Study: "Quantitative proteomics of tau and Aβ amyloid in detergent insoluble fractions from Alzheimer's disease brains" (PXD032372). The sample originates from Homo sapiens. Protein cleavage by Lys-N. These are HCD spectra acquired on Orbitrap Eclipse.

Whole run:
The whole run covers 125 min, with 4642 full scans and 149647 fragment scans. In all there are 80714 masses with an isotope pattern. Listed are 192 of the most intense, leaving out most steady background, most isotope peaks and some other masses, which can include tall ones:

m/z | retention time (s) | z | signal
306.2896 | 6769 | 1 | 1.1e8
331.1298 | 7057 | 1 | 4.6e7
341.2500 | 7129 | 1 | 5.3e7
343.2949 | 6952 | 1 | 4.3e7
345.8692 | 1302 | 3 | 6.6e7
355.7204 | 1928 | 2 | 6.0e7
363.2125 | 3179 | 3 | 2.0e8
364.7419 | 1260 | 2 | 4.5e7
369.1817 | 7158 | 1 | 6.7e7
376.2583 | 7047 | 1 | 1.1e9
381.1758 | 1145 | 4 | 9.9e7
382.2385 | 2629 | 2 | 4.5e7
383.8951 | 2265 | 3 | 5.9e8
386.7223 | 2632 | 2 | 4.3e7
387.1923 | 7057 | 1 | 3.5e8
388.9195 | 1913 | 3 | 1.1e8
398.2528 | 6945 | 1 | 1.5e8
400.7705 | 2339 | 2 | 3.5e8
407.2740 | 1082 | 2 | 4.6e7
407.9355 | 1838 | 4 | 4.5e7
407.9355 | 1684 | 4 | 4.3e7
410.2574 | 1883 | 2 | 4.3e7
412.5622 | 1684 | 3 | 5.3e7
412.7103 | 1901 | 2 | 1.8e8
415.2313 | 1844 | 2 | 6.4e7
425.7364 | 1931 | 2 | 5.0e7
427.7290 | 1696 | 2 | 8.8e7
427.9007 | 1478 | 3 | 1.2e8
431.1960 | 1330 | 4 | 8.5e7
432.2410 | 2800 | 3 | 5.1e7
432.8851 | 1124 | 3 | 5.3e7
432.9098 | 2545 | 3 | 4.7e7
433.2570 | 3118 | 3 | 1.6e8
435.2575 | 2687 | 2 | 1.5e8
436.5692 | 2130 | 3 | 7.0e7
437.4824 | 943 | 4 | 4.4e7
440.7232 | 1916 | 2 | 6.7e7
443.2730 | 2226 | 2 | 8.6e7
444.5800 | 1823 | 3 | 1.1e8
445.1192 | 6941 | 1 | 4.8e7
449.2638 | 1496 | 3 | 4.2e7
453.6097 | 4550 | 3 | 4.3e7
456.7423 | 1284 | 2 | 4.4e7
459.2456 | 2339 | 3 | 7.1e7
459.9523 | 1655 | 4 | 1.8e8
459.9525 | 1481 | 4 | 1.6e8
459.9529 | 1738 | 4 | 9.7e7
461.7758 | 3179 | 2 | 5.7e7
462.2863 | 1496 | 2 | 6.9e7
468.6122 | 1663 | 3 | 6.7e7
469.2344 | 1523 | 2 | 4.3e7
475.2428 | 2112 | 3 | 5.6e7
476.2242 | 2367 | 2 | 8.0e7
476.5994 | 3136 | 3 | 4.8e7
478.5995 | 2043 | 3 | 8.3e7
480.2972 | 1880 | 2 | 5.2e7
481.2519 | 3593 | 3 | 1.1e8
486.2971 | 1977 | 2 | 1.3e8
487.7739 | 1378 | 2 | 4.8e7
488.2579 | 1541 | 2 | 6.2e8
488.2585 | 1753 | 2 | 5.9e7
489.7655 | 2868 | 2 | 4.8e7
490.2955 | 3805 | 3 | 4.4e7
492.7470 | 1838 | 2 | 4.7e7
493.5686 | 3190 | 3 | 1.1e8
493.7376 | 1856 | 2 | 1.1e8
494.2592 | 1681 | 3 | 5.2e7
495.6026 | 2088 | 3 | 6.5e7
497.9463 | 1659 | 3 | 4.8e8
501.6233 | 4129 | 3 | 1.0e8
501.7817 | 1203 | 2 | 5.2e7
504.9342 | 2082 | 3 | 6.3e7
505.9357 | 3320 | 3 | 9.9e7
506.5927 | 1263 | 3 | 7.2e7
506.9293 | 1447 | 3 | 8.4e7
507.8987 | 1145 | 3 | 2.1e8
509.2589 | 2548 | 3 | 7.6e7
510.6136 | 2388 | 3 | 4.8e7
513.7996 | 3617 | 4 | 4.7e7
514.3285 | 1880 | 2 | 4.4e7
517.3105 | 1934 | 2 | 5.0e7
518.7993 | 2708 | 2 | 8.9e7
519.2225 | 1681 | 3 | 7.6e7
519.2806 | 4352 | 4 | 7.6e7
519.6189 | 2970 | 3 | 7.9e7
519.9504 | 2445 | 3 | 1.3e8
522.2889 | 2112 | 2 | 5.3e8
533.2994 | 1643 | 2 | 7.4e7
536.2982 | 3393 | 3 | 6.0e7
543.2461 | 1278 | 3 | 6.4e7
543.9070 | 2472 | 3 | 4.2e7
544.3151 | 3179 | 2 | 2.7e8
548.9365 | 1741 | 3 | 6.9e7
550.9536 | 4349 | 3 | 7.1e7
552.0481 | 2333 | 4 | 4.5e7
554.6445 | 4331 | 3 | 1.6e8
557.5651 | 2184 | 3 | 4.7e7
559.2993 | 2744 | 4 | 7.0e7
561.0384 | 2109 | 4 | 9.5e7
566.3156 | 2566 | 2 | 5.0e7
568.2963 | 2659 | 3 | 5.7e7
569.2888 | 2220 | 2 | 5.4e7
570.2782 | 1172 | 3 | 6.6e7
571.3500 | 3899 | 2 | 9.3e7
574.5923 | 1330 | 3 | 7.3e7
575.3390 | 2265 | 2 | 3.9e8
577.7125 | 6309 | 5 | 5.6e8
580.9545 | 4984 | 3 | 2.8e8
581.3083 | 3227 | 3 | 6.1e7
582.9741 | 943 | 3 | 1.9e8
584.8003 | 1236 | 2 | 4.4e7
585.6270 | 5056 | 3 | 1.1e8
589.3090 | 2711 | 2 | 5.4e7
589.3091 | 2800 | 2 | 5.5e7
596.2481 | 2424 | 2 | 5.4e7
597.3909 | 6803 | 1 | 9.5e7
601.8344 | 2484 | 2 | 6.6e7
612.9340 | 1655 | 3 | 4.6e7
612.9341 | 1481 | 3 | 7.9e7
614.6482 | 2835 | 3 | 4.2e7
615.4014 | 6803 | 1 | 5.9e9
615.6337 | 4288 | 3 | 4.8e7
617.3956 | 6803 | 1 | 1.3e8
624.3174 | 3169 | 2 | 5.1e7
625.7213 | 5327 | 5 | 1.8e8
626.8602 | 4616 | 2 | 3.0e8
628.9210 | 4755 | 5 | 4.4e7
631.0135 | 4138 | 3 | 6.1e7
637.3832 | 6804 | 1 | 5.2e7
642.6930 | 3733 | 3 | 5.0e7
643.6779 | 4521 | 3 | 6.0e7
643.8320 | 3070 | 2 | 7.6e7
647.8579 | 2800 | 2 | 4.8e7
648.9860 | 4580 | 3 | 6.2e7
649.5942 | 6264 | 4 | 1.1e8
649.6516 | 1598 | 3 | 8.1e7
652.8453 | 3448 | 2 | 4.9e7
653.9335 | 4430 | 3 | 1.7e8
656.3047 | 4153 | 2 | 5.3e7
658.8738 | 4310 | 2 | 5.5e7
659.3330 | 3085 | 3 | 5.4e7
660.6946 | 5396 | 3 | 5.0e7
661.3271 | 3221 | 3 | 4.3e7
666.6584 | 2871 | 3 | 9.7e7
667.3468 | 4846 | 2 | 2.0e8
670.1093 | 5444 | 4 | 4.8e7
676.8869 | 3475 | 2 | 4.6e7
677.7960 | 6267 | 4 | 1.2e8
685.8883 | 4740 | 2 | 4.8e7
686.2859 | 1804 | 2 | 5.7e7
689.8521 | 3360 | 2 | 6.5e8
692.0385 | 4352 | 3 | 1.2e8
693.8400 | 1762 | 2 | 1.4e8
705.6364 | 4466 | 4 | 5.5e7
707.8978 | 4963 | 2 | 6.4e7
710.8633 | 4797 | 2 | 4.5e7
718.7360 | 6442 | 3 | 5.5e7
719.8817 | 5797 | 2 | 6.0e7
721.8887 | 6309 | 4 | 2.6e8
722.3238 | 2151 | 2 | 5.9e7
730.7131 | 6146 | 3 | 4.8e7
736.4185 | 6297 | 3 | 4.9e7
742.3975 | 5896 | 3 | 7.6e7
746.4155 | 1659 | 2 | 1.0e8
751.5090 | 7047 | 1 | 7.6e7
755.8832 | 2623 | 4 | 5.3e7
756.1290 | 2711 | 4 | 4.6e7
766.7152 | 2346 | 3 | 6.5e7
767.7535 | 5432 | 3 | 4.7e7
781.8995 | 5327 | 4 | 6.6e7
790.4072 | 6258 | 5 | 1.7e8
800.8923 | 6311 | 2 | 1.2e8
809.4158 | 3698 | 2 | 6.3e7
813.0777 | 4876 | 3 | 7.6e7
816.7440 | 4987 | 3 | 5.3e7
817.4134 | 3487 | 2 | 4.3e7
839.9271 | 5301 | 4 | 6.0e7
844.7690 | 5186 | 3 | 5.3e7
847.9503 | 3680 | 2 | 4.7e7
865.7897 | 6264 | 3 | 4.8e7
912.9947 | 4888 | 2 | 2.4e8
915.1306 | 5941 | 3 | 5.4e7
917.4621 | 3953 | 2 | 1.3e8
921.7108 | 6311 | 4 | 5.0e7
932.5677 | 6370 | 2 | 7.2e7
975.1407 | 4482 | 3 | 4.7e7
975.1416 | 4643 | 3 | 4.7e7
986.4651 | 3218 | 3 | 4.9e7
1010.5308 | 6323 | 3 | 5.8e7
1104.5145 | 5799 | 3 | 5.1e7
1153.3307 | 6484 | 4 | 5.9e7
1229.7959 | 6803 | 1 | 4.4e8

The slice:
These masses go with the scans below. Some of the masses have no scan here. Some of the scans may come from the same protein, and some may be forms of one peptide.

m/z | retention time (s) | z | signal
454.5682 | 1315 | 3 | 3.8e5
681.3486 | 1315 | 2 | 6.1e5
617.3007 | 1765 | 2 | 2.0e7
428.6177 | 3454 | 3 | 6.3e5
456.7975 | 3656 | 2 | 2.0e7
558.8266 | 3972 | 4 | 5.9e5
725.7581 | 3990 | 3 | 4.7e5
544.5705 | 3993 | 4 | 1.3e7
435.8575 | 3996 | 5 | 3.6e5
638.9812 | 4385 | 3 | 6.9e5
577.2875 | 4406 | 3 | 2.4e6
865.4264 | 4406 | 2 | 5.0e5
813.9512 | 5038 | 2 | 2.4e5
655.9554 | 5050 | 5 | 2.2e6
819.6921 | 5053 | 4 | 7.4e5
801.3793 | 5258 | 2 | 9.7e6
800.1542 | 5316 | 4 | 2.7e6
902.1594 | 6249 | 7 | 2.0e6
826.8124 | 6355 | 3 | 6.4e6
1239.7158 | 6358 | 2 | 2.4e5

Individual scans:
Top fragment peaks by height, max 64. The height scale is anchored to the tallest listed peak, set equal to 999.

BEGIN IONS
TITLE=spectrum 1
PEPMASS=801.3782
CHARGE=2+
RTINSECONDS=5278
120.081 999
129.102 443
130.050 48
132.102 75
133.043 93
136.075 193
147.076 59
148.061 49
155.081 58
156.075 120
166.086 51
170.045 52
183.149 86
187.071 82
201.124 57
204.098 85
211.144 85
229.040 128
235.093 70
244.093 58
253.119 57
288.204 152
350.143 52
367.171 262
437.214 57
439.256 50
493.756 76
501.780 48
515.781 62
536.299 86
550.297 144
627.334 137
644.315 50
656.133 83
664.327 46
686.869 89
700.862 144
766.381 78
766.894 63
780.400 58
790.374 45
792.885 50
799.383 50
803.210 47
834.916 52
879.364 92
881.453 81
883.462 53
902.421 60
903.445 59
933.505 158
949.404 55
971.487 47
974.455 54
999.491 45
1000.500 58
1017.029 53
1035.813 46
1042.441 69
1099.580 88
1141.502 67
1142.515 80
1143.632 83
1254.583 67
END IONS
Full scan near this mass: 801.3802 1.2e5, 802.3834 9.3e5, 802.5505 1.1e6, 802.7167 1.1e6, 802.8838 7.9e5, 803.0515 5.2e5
Peptide: KC[Carbamidomethyl]EFQDAYVLLSE, probability 0.99
From: 60 kDa heat shock protein, mitochondrial (HSPD1, P10809)
Ion assignments: y1 +E = 148.061 | y2 +S = 235.093 | b7 = 879.364 | b8 +Y = 1042.441 | b9 +V = 1141.502 | b10 +L = 1254.583 | y1-H2O = 130.050 | imm. F = 120.081 | imm. C(cam) = 133.043 | imm. Y = 136.075 | b9 M+1 = 1142.515

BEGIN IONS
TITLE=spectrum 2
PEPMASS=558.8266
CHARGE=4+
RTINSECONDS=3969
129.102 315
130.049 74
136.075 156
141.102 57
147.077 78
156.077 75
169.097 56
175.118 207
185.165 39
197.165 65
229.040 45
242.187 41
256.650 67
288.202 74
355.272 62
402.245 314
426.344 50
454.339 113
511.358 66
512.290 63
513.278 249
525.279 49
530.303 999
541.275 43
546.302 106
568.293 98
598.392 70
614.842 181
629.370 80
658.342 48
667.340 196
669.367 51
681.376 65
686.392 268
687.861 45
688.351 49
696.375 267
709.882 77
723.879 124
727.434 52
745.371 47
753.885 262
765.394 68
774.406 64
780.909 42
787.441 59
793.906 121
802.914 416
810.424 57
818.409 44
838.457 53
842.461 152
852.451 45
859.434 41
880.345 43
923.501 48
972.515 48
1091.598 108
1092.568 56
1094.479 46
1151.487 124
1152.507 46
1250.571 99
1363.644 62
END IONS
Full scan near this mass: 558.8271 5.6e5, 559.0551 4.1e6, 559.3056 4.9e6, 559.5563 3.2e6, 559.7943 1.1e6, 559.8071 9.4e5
Peptide: KK[Carbamidomethyl]ISSIQSIVPALEIANAHR, probability 0.30
From: 60 kDa heat shock protein, mitochondrial (HSPD1, P10809), if the peptide is right
Ion assignments: y1 +R = 175.118 | y5 = 568.293 | y6 +I = 681.376 | y7 +E = 810.424 | y8 +L = 923.501 | y10 +PA = 1091.598 | y10^2 = 546.302

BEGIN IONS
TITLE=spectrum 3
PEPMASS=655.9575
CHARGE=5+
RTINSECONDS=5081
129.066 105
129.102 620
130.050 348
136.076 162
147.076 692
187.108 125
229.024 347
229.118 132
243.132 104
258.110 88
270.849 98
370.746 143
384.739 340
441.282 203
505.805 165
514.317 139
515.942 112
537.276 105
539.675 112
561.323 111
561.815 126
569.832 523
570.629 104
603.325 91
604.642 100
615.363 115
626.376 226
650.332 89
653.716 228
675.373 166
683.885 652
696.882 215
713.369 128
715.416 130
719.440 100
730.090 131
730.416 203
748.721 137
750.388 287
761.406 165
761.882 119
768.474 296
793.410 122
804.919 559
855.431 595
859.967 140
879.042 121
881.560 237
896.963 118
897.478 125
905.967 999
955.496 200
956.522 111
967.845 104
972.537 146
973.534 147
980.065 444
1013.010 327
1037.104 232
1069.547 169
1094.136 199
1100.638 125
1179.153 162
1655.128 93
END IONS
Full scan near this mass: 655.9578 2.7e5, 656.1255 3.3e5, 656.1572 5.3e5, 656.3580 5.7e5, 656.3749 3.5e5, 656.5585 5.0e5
Peptide: KRIQEIIEQLDVTTSEYEKEKLNERLA, probability 0.99
From: 60 kDa heat shock protein, mitochondrial (HSPD1, P10809)
Ion assignments: y6 = 715.416 | y8 +EK = 972.537 | y9 +K = 1100.638 | y11^2 +YE = 696.882 | y12^2 +E = 761.406 | y13^2 +S = 804.919 | y14^2 +T = 855.431 | y14^3 = 570.629 | y15^2 +T = 905.967 | y16^2 +V = 955.496 | y17^2 +D = 1013.010 | y18^2 +L = 1069.547 | y18^3 = 713.369 | b6 = 768.474 | b6^2 = 384.739 | b7 +I = 881.560 | b7^2 = 441.282 | b8^2 +E = 505.805 | b9^2 +Q = 569.832 | b10^2 +L = 626.376 | b11^2 +D = 683.885 | y15-H2O^2 = 896.963 | b9-NH3^2 = 561.323 | b11-NH3^2 = 675.373 | int LD = 229.118 | int EI = 243.132 | int QE = 258.110 | imm. Y = 136.076 | y8 M+1 = 973.534

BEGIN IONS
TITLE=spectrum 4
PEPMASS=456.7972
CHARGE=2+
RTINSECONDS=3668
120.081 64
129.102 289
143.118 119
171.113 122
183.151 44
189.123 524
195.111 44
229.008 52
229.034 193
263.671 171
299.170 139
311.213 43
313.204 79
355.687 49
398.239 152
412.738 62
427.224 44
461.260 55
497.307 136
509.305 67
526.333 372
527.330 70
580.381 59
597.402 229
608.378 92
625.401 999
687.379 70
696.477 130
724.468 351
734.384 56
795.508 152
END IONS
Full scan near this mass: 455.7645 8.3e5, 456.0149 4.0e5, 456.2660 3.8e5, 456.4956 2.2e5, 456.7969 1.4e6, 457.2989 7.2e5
Peptide: KVGLQVVAV, probability 0.99
From: 60 kDa heat shock protein, mitochondrial (HSPD1, P10809)
Ion assignments: y2 +AV = 189.123 | b5 = 526.333 | b5^2 = 263.671 | b6 +V = 625.401 | b6^2 = 313.204 | b7 +V = 724.468 | b8 +A = 795.508 | y2-H2O = 171.113 | b5-NH3 = 509.305 | b6-NH3 = 608.378 | a7 = 696.477 | int GLQ = 299.170 | int VGLQ = 398.239

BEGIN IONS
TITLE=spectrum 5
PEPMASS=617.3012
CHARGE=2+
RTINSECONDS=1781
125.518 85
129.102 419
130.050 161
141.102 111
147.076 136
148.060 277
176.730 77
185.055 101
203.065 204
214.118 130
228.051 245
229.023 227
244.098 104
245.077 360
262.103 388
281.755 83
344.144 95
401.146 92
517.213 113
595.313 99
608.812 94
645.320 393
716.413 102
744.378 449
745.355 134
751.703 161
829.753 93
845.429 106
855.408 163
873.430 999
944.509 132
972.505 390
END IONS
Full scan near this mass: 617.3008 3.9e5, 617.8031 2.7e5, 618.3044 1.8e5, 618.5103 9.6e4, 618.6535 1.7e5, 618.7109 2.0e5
Peptide: KVGGTSDVEVNE, probability 0.90
From: 60 kDa heat shock protein, mitochondrial (HSPD1, P10809)
Ion assignments: y1 +E = 148.060 | y2 +N = 262.103 | b7 = 645.320 | b9 +VE = 873.430 | b10 +V = 972.505 | y1-H2O = 130.050 | y2-NH3 = 245.077 | y3-NH3 = 344.144 | a9 = 845.429 | a10 = 944.509 | int SD-H2O = 185.055 | int SD = 203.065 | int VN = 214.118

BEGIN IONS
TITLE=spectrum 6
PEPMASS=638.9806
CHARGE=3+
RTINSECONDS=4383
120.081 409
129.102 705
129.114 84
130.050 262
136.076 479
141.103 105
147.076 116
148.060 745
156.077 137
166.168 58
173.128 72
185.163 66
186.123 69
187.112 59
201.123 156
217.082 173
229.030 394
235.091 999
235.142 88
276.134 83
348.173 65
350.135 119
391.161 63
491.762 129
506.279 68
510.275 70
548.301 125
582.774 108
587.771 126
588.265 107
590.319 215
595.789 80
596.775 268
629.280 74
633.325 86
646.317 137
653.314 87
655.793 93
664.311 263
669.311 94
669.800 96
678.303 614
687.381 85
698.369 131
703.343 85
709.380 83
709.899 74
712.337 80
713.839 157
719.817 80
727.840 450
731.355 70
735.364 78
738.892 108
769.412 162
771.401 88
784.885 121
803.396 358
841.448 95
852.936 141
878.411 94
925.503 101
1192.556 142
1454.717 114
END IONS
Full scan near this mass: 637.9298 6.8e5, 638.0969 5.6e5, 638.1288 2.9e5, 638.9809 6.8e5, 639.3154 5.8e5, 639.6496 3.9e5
Relative to scan 1, the neutral mass is about 313.18 Da heavier. Shared peaks include that scan's y1 and y2. Moved by the same mass: scan 1's b7 to 1192.556 (b10 here).
Peptide: KGQKC[Carbamidomethyl]EFQDAYVLLSE, probability 0.99
From: 60 kDa heat shock protein, mitochondrial (HSPD1, P10809)
Ion assignments: y1 +E = 148.060 | y2 +S = 235.091 | y3 +L = 348.173 | b2 +KG = 186.123 | b6 = 731.355 | b7 +F = 878.411 | b10 +QDA = 1192.556 | b10^2 = 596.775 | b11^2 +Y = 678.303 | b12^2 +V = 727.840 | y1-H2O = 130.050 | y2-H2O = 217.082 | b10-H2O^2 = 587.771 | b10-NH3^2 = 588.265 | b11-H2O^2 = 669.311 | b11-NH3^2 = 669.800 | int LS-CO = 173.128 | int LS = 201.123 | int FQ = 276.134 | int DAY = 350.135 | int FQD = 391.161 | imm. F = 120.081 | imm. Y = 136.076

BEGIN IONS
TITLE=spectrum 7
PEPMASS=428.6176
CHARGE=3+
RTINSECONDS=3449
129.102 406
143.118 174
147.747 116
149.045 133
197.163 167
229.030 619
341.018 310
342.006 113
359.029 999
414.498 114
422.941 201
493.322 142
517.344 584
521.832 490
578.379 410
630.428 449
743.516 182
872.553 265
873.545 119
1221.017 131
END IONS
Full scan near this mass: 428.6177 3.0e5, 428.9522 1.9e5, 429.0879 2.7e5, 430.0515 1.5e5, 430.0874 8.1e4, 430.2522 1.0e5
Peptide: KIGIEIIKRTL, probability 0.99
From: 60 kDa heat shock protein, mitochondrial (HSPD1, P10809)
Ion assignments: y4 = 517.344 | y5 +I = 630.428 | y6 +I = 743.516 | y7 +E = 872.553 | y8^2 +I = 493.322 | y9^2 +G = 521.832 | y10^2 +I = 578.379 | prec-NH3^3 = 422.941

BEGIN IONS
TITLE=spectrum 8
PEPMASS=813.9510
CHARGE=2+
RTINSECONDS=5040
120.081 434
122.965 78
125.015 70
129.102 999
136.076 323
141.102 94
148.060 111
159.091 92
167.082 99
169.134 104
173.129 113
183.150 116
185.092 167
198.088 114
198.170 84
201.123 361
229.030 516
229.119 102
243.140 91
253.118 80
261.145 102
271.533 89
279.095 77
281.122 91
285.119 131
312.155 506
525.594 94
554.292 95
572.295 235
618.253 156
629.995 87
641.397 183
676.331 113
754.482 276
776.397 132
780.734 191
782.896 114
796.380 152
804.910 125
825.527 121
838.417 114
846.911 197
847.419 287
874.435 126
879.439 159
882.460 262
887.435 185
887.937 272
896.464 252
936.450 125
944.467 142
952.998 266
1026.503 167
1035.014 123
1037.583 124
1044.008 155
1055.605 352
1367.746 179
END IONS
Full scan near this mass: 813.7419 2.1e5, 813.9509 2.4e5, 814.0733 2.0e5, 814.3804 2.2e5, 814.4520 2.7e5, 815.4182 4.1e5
Peptide: KQLSALIATEPVDIE, probability 0.90
From: Coiled-coil domain-containing protein 91 (CCDC91, Q7Z6B0)
Ion assignments: y1 +E = 148.060 | y2 +I = 261.145 | y5 +PVD = 572.295 | b6 = 641.397 | b7 +I = 754.482 | b8 +A = 825.527 | b10 +TE = 1055.605 | y5-H2O = 554.292 | b10-H2O = 1037.583

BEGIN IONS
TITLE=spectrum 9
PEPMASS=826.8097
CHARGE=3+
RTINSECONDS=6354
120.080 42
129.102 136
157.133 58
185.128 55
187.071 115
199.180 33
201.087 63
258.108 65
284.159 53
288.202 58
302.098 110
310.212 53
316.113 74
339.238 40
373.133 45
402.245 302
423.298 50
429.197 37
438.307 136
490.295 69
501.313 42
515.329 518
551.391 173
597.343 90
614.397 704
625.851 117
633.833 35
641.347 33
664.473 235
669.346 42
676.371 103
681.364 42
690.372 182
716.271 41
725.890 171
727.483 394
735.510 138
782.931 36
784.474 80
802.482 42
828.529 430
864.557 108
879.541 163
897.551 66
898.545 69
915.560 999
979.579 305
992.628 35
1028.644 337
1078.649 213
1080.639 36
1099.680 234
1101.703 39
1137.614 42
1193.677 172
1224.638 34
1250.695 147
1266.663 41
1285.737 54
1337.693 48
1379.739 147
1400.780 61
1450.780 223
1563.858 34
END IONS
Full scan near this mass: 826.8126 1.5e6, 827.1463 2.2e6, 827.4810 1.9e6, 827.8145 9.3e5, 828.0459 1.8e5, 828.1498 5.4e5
Peptide: KPLVIIAEDVDGEALSTLVLNRL, probability 0.99
From: 60 kDa heat shock protein, mitochondrial (HSPD1, P10809)
Ion assignments: y2 +RL = 288.202 | y3 +N = 402.245 | y4 +L = 515.329 | y5 +V = 614.397 | y6 +L = 727.483 | y7 +T = 828.529 | y8 +S = 915.560 | y9 +L = 1028.644 | y10 +A = 1099.680 | y12 +GE = 1285.737 | y13 +D = 1400.780 | b3 +KPL = 339.238 | b4 +V = 438.307 | b5 +I = 551.391 | b6 +I = 664.473 | b7 +A = 735.510 | b8 +E = 864.557 | b9 +D = 979.579 | b9^2 = 490.295 | b10 +V = 1078.649 | b11 +D = 1193.677 | b11^2 = 597.343 | b12 +G = 1250.695 | b12^2 = 625.851 | b13 +E = 1379.739 | b13^2 = 690.372 | b14 +A = 1450.780 | b14^2 = 725.890 | b15 +L = 1563.858 | y8-H2O = 897.551 | b13-H2O^2 = 681.364 | int IA-CO = 157.133 | int IA = 185.128 | int GE = 187.071 | int AE = 201.087 | int GEA = 258.108 | int DGE = 302.098 | int PLV = 310.212 | int AED = 316.113 | int DGEA = 373.133 | int PLVI = 423.298 | int IAED = 429.197

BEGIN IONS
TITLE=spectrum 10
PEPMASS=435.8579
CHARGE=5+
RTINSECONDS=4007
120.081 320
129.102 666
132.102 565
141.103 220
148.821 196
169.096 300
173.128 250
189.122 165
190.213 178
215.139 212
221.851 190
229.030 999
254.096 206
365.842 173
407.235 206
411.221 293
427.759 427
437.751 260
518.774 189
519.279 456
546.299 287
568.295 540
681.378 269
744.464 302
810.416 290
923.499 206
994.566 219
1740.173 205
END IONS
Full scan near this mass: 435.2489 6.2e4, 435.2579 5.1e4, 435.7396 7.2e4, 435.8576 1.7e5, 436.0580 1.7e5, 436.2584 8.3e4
Peptide: KKISSIQSIVPALEIANAHR, probability 0.90
From: 60 kDa heat shock protein, mitochondrial (HSPD1, P10809)
Ion assignments: y5 = 568.295 | y6 +I = 681.378 | y7 +E = 810.416 | y8 +L = 923.499 | y10^2 +PA = 546.299 | b2^2 +KK = 129.102 | b8-H2O^2 = 427.759 | int PALE = 411.221

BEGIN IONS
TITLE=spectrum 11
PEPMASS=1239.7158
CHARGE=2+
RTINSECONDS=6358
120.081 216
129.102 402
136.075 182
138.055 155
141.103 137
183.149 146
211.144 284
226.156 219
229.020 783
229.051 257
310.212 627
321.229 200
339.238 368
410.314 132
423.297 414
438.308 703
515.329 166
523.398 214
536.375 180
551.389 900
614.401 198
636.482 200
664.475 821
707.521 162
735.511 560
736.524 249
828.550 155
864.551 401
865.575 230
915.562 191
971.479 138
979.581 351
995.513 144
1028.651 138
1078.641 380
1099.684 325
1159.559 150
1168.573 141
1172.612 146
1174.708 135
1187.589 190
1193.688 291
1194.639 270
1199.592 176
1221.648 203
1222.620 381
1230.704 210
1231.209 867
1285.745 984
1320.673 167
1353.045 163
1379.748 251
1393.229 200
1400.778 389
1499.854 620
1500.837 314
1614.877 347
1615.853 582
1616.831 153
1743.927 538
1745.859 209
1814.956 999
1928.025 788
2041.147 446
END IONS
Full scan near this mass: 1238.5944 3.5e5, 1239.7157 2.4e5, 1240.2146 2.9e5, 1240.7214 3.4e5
The same neutral mass as scan 9, at another charge and at about the same time. Shared peaks include that scan's b13, y4, y5, y8, y9, y10, y12 and y13.
Peptide: KPLVIIAEDVDGEALSTLVLNRL, probability 0.99
From: 60 kDa heat shock protein, mitochondrial (HSPD1, P10809)
Ion assignments: y4 = 515.329 | y5 +V = 614.401 | y8 +STL = 915.562 | y9 +L = 1028.651 | y10 +A = 1099.684 | y12 +GE = 1285.745 | y13 +D = 1400.778 | y14 +V = 1499.854 | y15 +D = 1614.877 | y16 +E = 1743.927 | y17 +A = 1814.956 | y18 +I = 1928.025 | y19 +I = 2041.147 | b2 +KP = 226.156 | b3 +L = 339.238 | b4 +V = 438.308 | b5 +I = 551.389 | b6 +I = 664.475 | b7 +A = 735.511 | b8 +E = 864.551 | b9 +D = 979.581 | b10 +V = 1078.641 | b11 +D = 1193.688 | b13 +GE = 1379.748 | b3-H2O = 321.229 | a4 = 410.314 | a5 = 523.398 | a6 = 636.482 | a7 = 707.521 | prec-H2O^2 = 1230.704 | prec-NH3^2 = 1231.209 | int PL-CO = 183.149 | int PL = 211.144 | int PLV = 310.212 | int PLVI = 423.297

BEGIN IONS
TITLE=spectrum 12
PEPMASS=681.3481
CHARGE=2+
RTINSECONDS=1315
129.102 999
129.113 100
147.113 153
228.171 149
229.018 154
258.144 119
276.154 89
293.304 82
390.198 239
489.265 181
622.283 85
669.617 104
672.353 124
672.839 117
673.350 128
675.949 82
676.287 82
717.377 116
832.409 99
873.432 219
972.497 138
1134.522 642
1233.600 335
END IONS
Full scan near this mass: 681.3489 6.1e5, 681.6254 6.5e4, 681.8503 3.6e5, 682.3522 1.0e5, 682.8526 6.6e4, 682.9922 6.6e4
Relative to scan 5, this peptide measures about 128.09 Da heavier. Recurring here: scan 5's b9 and b10. Shifted by that mass: scan 5's y1 to 276.154 (y2 here), y2 to 390.198 (y3 here).
Peptide: KVGGTSDVEVNEK, probability 0.99
From: 60 kDa heat shock protein, mitochondrial (HSPD1, P10809)
Ion assignments: y1 +K = 147.113 | y2 +E = 276.154 | y3 +N = 390.198 | y4 +V = 489.265 | y6 +VE = 717.377 | y7 +D = 832.409 | y11 = 1134.522 | y12 +V = 1233.600 | b2 +KV = 228.171 | b9 = 873.432 | b10 +V = 972.497 | y1-H2O = 129.102 | y2-H2O = 258.144 | prec-NH3^2 = 672.839

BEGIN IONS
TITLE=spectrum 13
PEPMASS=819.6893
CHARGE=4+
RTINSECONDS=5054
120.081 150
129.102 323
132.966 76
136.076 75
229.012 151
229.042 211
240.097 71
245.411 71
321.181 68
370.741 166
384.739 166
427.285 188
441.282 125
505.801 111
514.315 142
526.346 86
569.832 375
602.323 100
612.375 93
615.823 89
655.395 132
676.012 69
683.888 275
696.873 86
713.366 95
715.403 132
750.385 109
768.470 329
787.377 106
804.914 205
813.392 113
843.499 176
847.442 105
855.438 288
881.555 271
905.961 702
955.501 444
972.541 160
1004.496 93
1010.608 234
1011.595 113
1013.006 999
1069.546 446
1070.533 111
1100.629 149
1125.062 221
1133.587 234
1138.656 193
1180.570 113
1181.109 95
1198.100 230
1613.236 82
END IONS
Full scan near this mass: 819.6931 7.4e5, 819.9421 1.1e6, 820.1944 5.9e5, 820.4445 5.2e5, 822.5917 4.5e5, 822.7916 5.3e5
Same neutral mass as scan 3, in a different charge state and at about the same time. The peaks in common include scan 3's y11^2, y13^2, y14^2, y15^2, y16^2, y17^2, y18^2 and y18^3.
Peptide: KRIQEIIEQLDVTTSEYEKEKLNERLA, probability 0.99
From: 60 kDa heat shock protein, mitochondrial (HSPD1, P10809)
Ion assignments: y5 = 602.323 | y6 +L = 715.403 | y7 +K = 843.499 | y8 +E = 972.541 | y9 +K = 1100.629 | y11^2 +YE = 696.873 | y13^2 +SE = 804.914 | y14^2 +T = 855.438 | y15^2 +T = 905.961 | y16^2 +V = 955.501 | y17^2 +D = 1013.006 | y18^2 +L = 1069.546 | y18^3 = 713.366 | y19^2 +Q = 1133.587 | y20^2 +E = 1198.100 | b4 = 526.346 | b5 +E = 655.395 | b6 +I = 768.470 | b6^2 = 384.739 | b7 +I = 881.555 | b7^2 = 441.282 | b8 +E = 1010.608 | b8^2 = 505.801 | b9 +Q = 1138.656 | b9^2 = 569.832 | b11^2 +LD = 683.888 | y17-NH3^2 = 1004.496 | y19-NH3^2 = 1125.062 | imm. Y = 136.076

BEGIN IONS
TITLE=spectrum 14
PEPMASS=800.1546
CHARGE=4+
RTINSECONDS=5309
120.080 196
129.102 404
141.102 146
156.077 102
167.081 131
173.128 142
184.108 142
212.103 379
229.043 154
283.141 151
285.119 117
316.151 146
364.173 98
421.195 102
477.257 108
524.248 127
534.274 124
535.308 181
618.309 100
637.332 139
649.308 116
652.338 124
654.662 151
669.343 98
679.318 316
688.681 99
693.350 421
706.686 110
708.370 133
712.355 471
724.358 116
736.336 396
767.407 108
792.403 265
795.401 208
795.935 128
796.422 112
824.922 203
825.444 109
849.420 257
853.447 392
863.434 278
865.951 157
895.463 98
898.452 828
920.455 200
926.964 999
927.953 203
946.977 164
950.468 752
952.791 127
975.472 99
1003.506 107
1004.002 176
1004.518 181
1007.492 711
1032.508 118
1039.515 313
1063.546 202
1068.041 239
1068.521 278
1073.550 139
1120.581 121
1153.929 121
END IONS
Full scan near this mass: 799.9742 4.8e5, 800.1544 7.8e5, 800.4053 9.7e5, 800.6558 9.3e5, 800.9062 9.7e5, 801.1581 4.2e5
Peptide: KM[Oxidation]VIDM[Oxidation]VLATDMSKHMTLLADLKTMVET, probability 0.55
From: 3',5'-cyclic-AMP phosphodiesterase 4A (PDE4A, P27815), if the peptide is right
Ion assignments: y6 = 708.370 | y9 +ADL = 1007.492 | y10 +L = 1120.581 | y15^2 = 865.951 | y18^2 +DMS = 1032.508 | y18^3 = 688.681 | b7 = 849.420 | b18^2 = 1039.515 | b18^3 = 693.350

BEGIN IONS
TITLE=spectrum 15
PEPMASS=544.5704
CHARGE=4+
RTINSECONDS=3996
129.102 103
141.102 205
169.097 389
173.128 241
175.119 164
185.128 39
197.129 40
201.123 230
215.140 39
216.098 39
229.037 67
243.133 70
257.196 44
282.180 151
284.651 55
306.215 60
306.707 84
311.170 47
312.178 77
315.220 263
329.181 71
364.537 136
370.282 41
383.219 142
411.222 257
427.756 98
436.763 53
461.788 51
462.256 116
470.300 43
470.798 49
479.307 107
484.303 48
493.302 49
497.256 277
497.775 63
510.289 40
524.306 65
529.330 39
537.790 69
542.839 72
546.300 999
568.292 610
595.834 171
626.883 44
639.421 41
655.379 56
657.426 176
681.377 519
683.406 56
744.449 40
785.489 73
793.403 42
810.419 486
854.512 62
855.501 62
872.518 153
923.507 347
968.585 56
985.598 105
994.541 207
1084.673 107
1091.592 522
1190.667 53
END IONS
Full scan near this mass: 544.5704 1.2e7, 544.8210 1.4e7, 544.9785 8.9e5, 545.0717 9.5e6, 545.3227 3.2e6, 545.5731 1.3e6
The same neutral mass as scan 10, in a different charge state and at about the same time. Recurring here: that scan's b2^2, y5, y6, y7, y8 and y10^2.
Peptide: KKISSIQSIVPALEIANAHR, probability 0.99
From: 60 kDa heat shock protein, mitochondrial (HSPD1, P10809)
Ion assignments: y1 +R = 175.119 | y2 +H = 312.178 | y3 +A = 383.219 | y4 +N = 497.256 | y5 +A = 568.292 | y5^2 = 284.651 | y6 +I = 681.377 | y7 +E = 810.419 | y8 +L = 923.507 | y8^2 = 462.256 | y9 +A = 994.541 | y9^2 = 497.775 | y10 +P = 1091.592 | y10^2 = 546.300 | y10^3 = 364.537 | y11 +V = 1190.667 | y11^2 = 595.834 | b2 +KK = 257.196 | b2^2 = 129.102 | b3 +I = 370.282 | b6 +SSI = 657.426 | b7 +Q = 785.489 | b8 +S = 872.518 | b8^2 = 436.763 | b9 +I = 985.598 | b9^2 = 493.302 | b10 +V = 1084.673 | b10^2 = 542.839 | b12^2 +PA = 626.883 | y10-NH3^2 = 537.790 | b6-H2O = 639.421 | b8-H2O = 854.512 | b8-NH3 = 855.501 | b8-H2O^2 = 427.756 | b9-NH3 = 968.585 | b9-H2O^2 = 484.303 | int PA-CO = 141.102 | int PA = 169.097 | int IS-CO = 173.128 | int AL = 185.128 | int VP = 197.129 | int IS = 201.123 | int LE-CO = 215.140 | int QS = 216.098 | int LE = 243.133 | int PAL = 282.180 | int SIQ-H2O = 311.170 | int SIQ = 329.181 | int PALE = 411.222 | int PALEI = 524.306

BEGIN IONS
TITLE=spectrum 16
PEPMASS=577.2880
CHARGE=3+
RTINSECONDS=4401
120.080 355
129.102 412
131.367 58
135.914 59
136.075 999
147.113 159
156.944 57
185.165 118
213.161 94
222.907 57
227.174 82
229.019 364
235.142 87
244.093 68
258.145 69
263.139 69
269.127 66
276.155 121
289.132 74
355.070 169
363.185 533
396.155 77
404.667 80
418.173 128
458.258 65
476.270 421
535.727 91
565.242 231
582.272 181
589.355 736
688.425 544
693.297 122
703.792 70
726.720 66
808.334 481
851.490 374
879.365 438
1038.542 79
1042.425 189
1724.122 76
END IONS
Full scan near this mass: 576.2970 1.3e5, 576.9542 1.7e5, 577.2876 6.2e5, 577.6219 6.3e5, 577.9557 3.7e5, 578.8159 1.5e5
Compared with scan 1, this peptide measures about 128.10 Da heavier. Recurring here: scan 1's b7 and b8. Moved by the same mass: scan 1's y1 to 276.155 (y2 here), y2 to 363.185 (y3 here).
Peptide: KC[Carbamidomethyl]EFQDAYVLLSEK, probability 0.99
From: 60 kDa heat shock protein, mitochondrial (HSPD1, P10809)
Ion assignments: y1 +K = 147.113 | y2 +E = 276.155 | y3 +S = 363.185 | y4 +L = 476.270 | y5 +L = 589.355 | y6 +V = 688.425 | y7 +Y = 851.490 | b2 +KC[Carbamidomethyl] = 289.132 | b3 +E = 418.173 | b4 +F = 565.242 | b5 +Q = 693.297 | b6 +D = 808.334 | b6^2 = 404.667 | b7 +A = 879.365 | b8 +Y = 1042.425 | y1-H2O = 129.102 | y2-H2O = 258.145 | y4-H2O = 458.258 | b6-NH3^2 = 396.155 | int VL-CO = 185.165 | int VL = 213.161 | int LL = 227.174 | int YV-CO = 235.142 | int QD = 244.093 | int YV = 263.139 | imm. F = 120.080 | imm. Y = 136.075

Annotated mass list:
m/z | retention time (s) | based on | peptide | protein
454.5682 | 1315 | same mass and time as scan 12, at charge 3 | KVGGTSDVEVNEK | HSPD1
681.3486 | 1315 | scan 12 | KVGGTSDVEVNEK | HSPD1
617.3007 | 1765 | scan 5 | KVGGTSDVEVNE | HSPD1
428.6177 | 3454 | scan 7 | KIGIEIIKRTL | HSPD1
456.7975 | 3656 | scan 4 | KVGLQVVAV | HSPD1
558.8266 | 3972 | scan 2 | KK[Carbamidomethyl]ISSIQSIVPALEIANAHR (only a guess) | HSPD1, if the peptide is right
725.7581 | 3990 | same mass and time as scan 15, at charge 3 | KKISSIQSIVPALEIANAHR | HSPD1
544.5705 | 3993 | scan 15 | KKISSIQSIVPALEIANAHR | HSPD1
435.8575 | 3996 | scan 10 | KKISSIQSIVPALEIANAHR | HSPD1
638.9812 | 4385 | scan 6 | KGQKC[Carbamidomethyl]EFQDAYVLLSE | HSPD1
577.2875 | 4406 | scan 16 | KC[Carbamidomethyl]EFQDAYVLLSEK | HSPD1
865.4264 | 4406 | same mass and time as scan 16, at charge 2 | KC[Carbamidomethyl]EFQDAYVLLSEK | HSPD1
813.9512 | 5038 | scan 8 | KQLSALIATEPVDIE | CCDC91
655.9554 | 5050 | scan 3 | KRIQEIIEQLDVTTSEYEKEKLNERLA | HSPD1
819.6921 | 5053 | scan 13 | KRIQEIIEQLDVTTSEYEKEKLNERLA | HSPD1
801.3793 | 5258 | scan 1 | KC[Carbamidomethyl]EFQDAYVLLSE | HSPD1
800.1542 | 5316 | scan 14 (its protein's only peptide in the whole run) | KM[Oxidation]VIDM[Oxidation]VLATDMSKHMTLLADLKTMVET (uncertain) | PDE4A, if the peptide is right (rests on one peptide)
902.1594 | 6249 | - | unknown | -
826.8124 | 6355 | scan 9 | KPLVIIAEDVDGEALSTLVLNRL | HSPD1
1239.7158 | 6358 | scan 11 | KPLVIIAEDVDGEALSTLVLNRL | HSPD1

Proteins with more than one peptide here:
- Scans 1, 3, 4, 5, 6, 7, 9, 10, 11, 12, 13, 15 and 16: 10 peptides of 60 kDa heat shock protein, mitochondrial (HSPD1, P10809). These scans cover residues 233-300, 369-395, 405-417 and 462-472 of its 573 residues. Scan 2 may belong here too.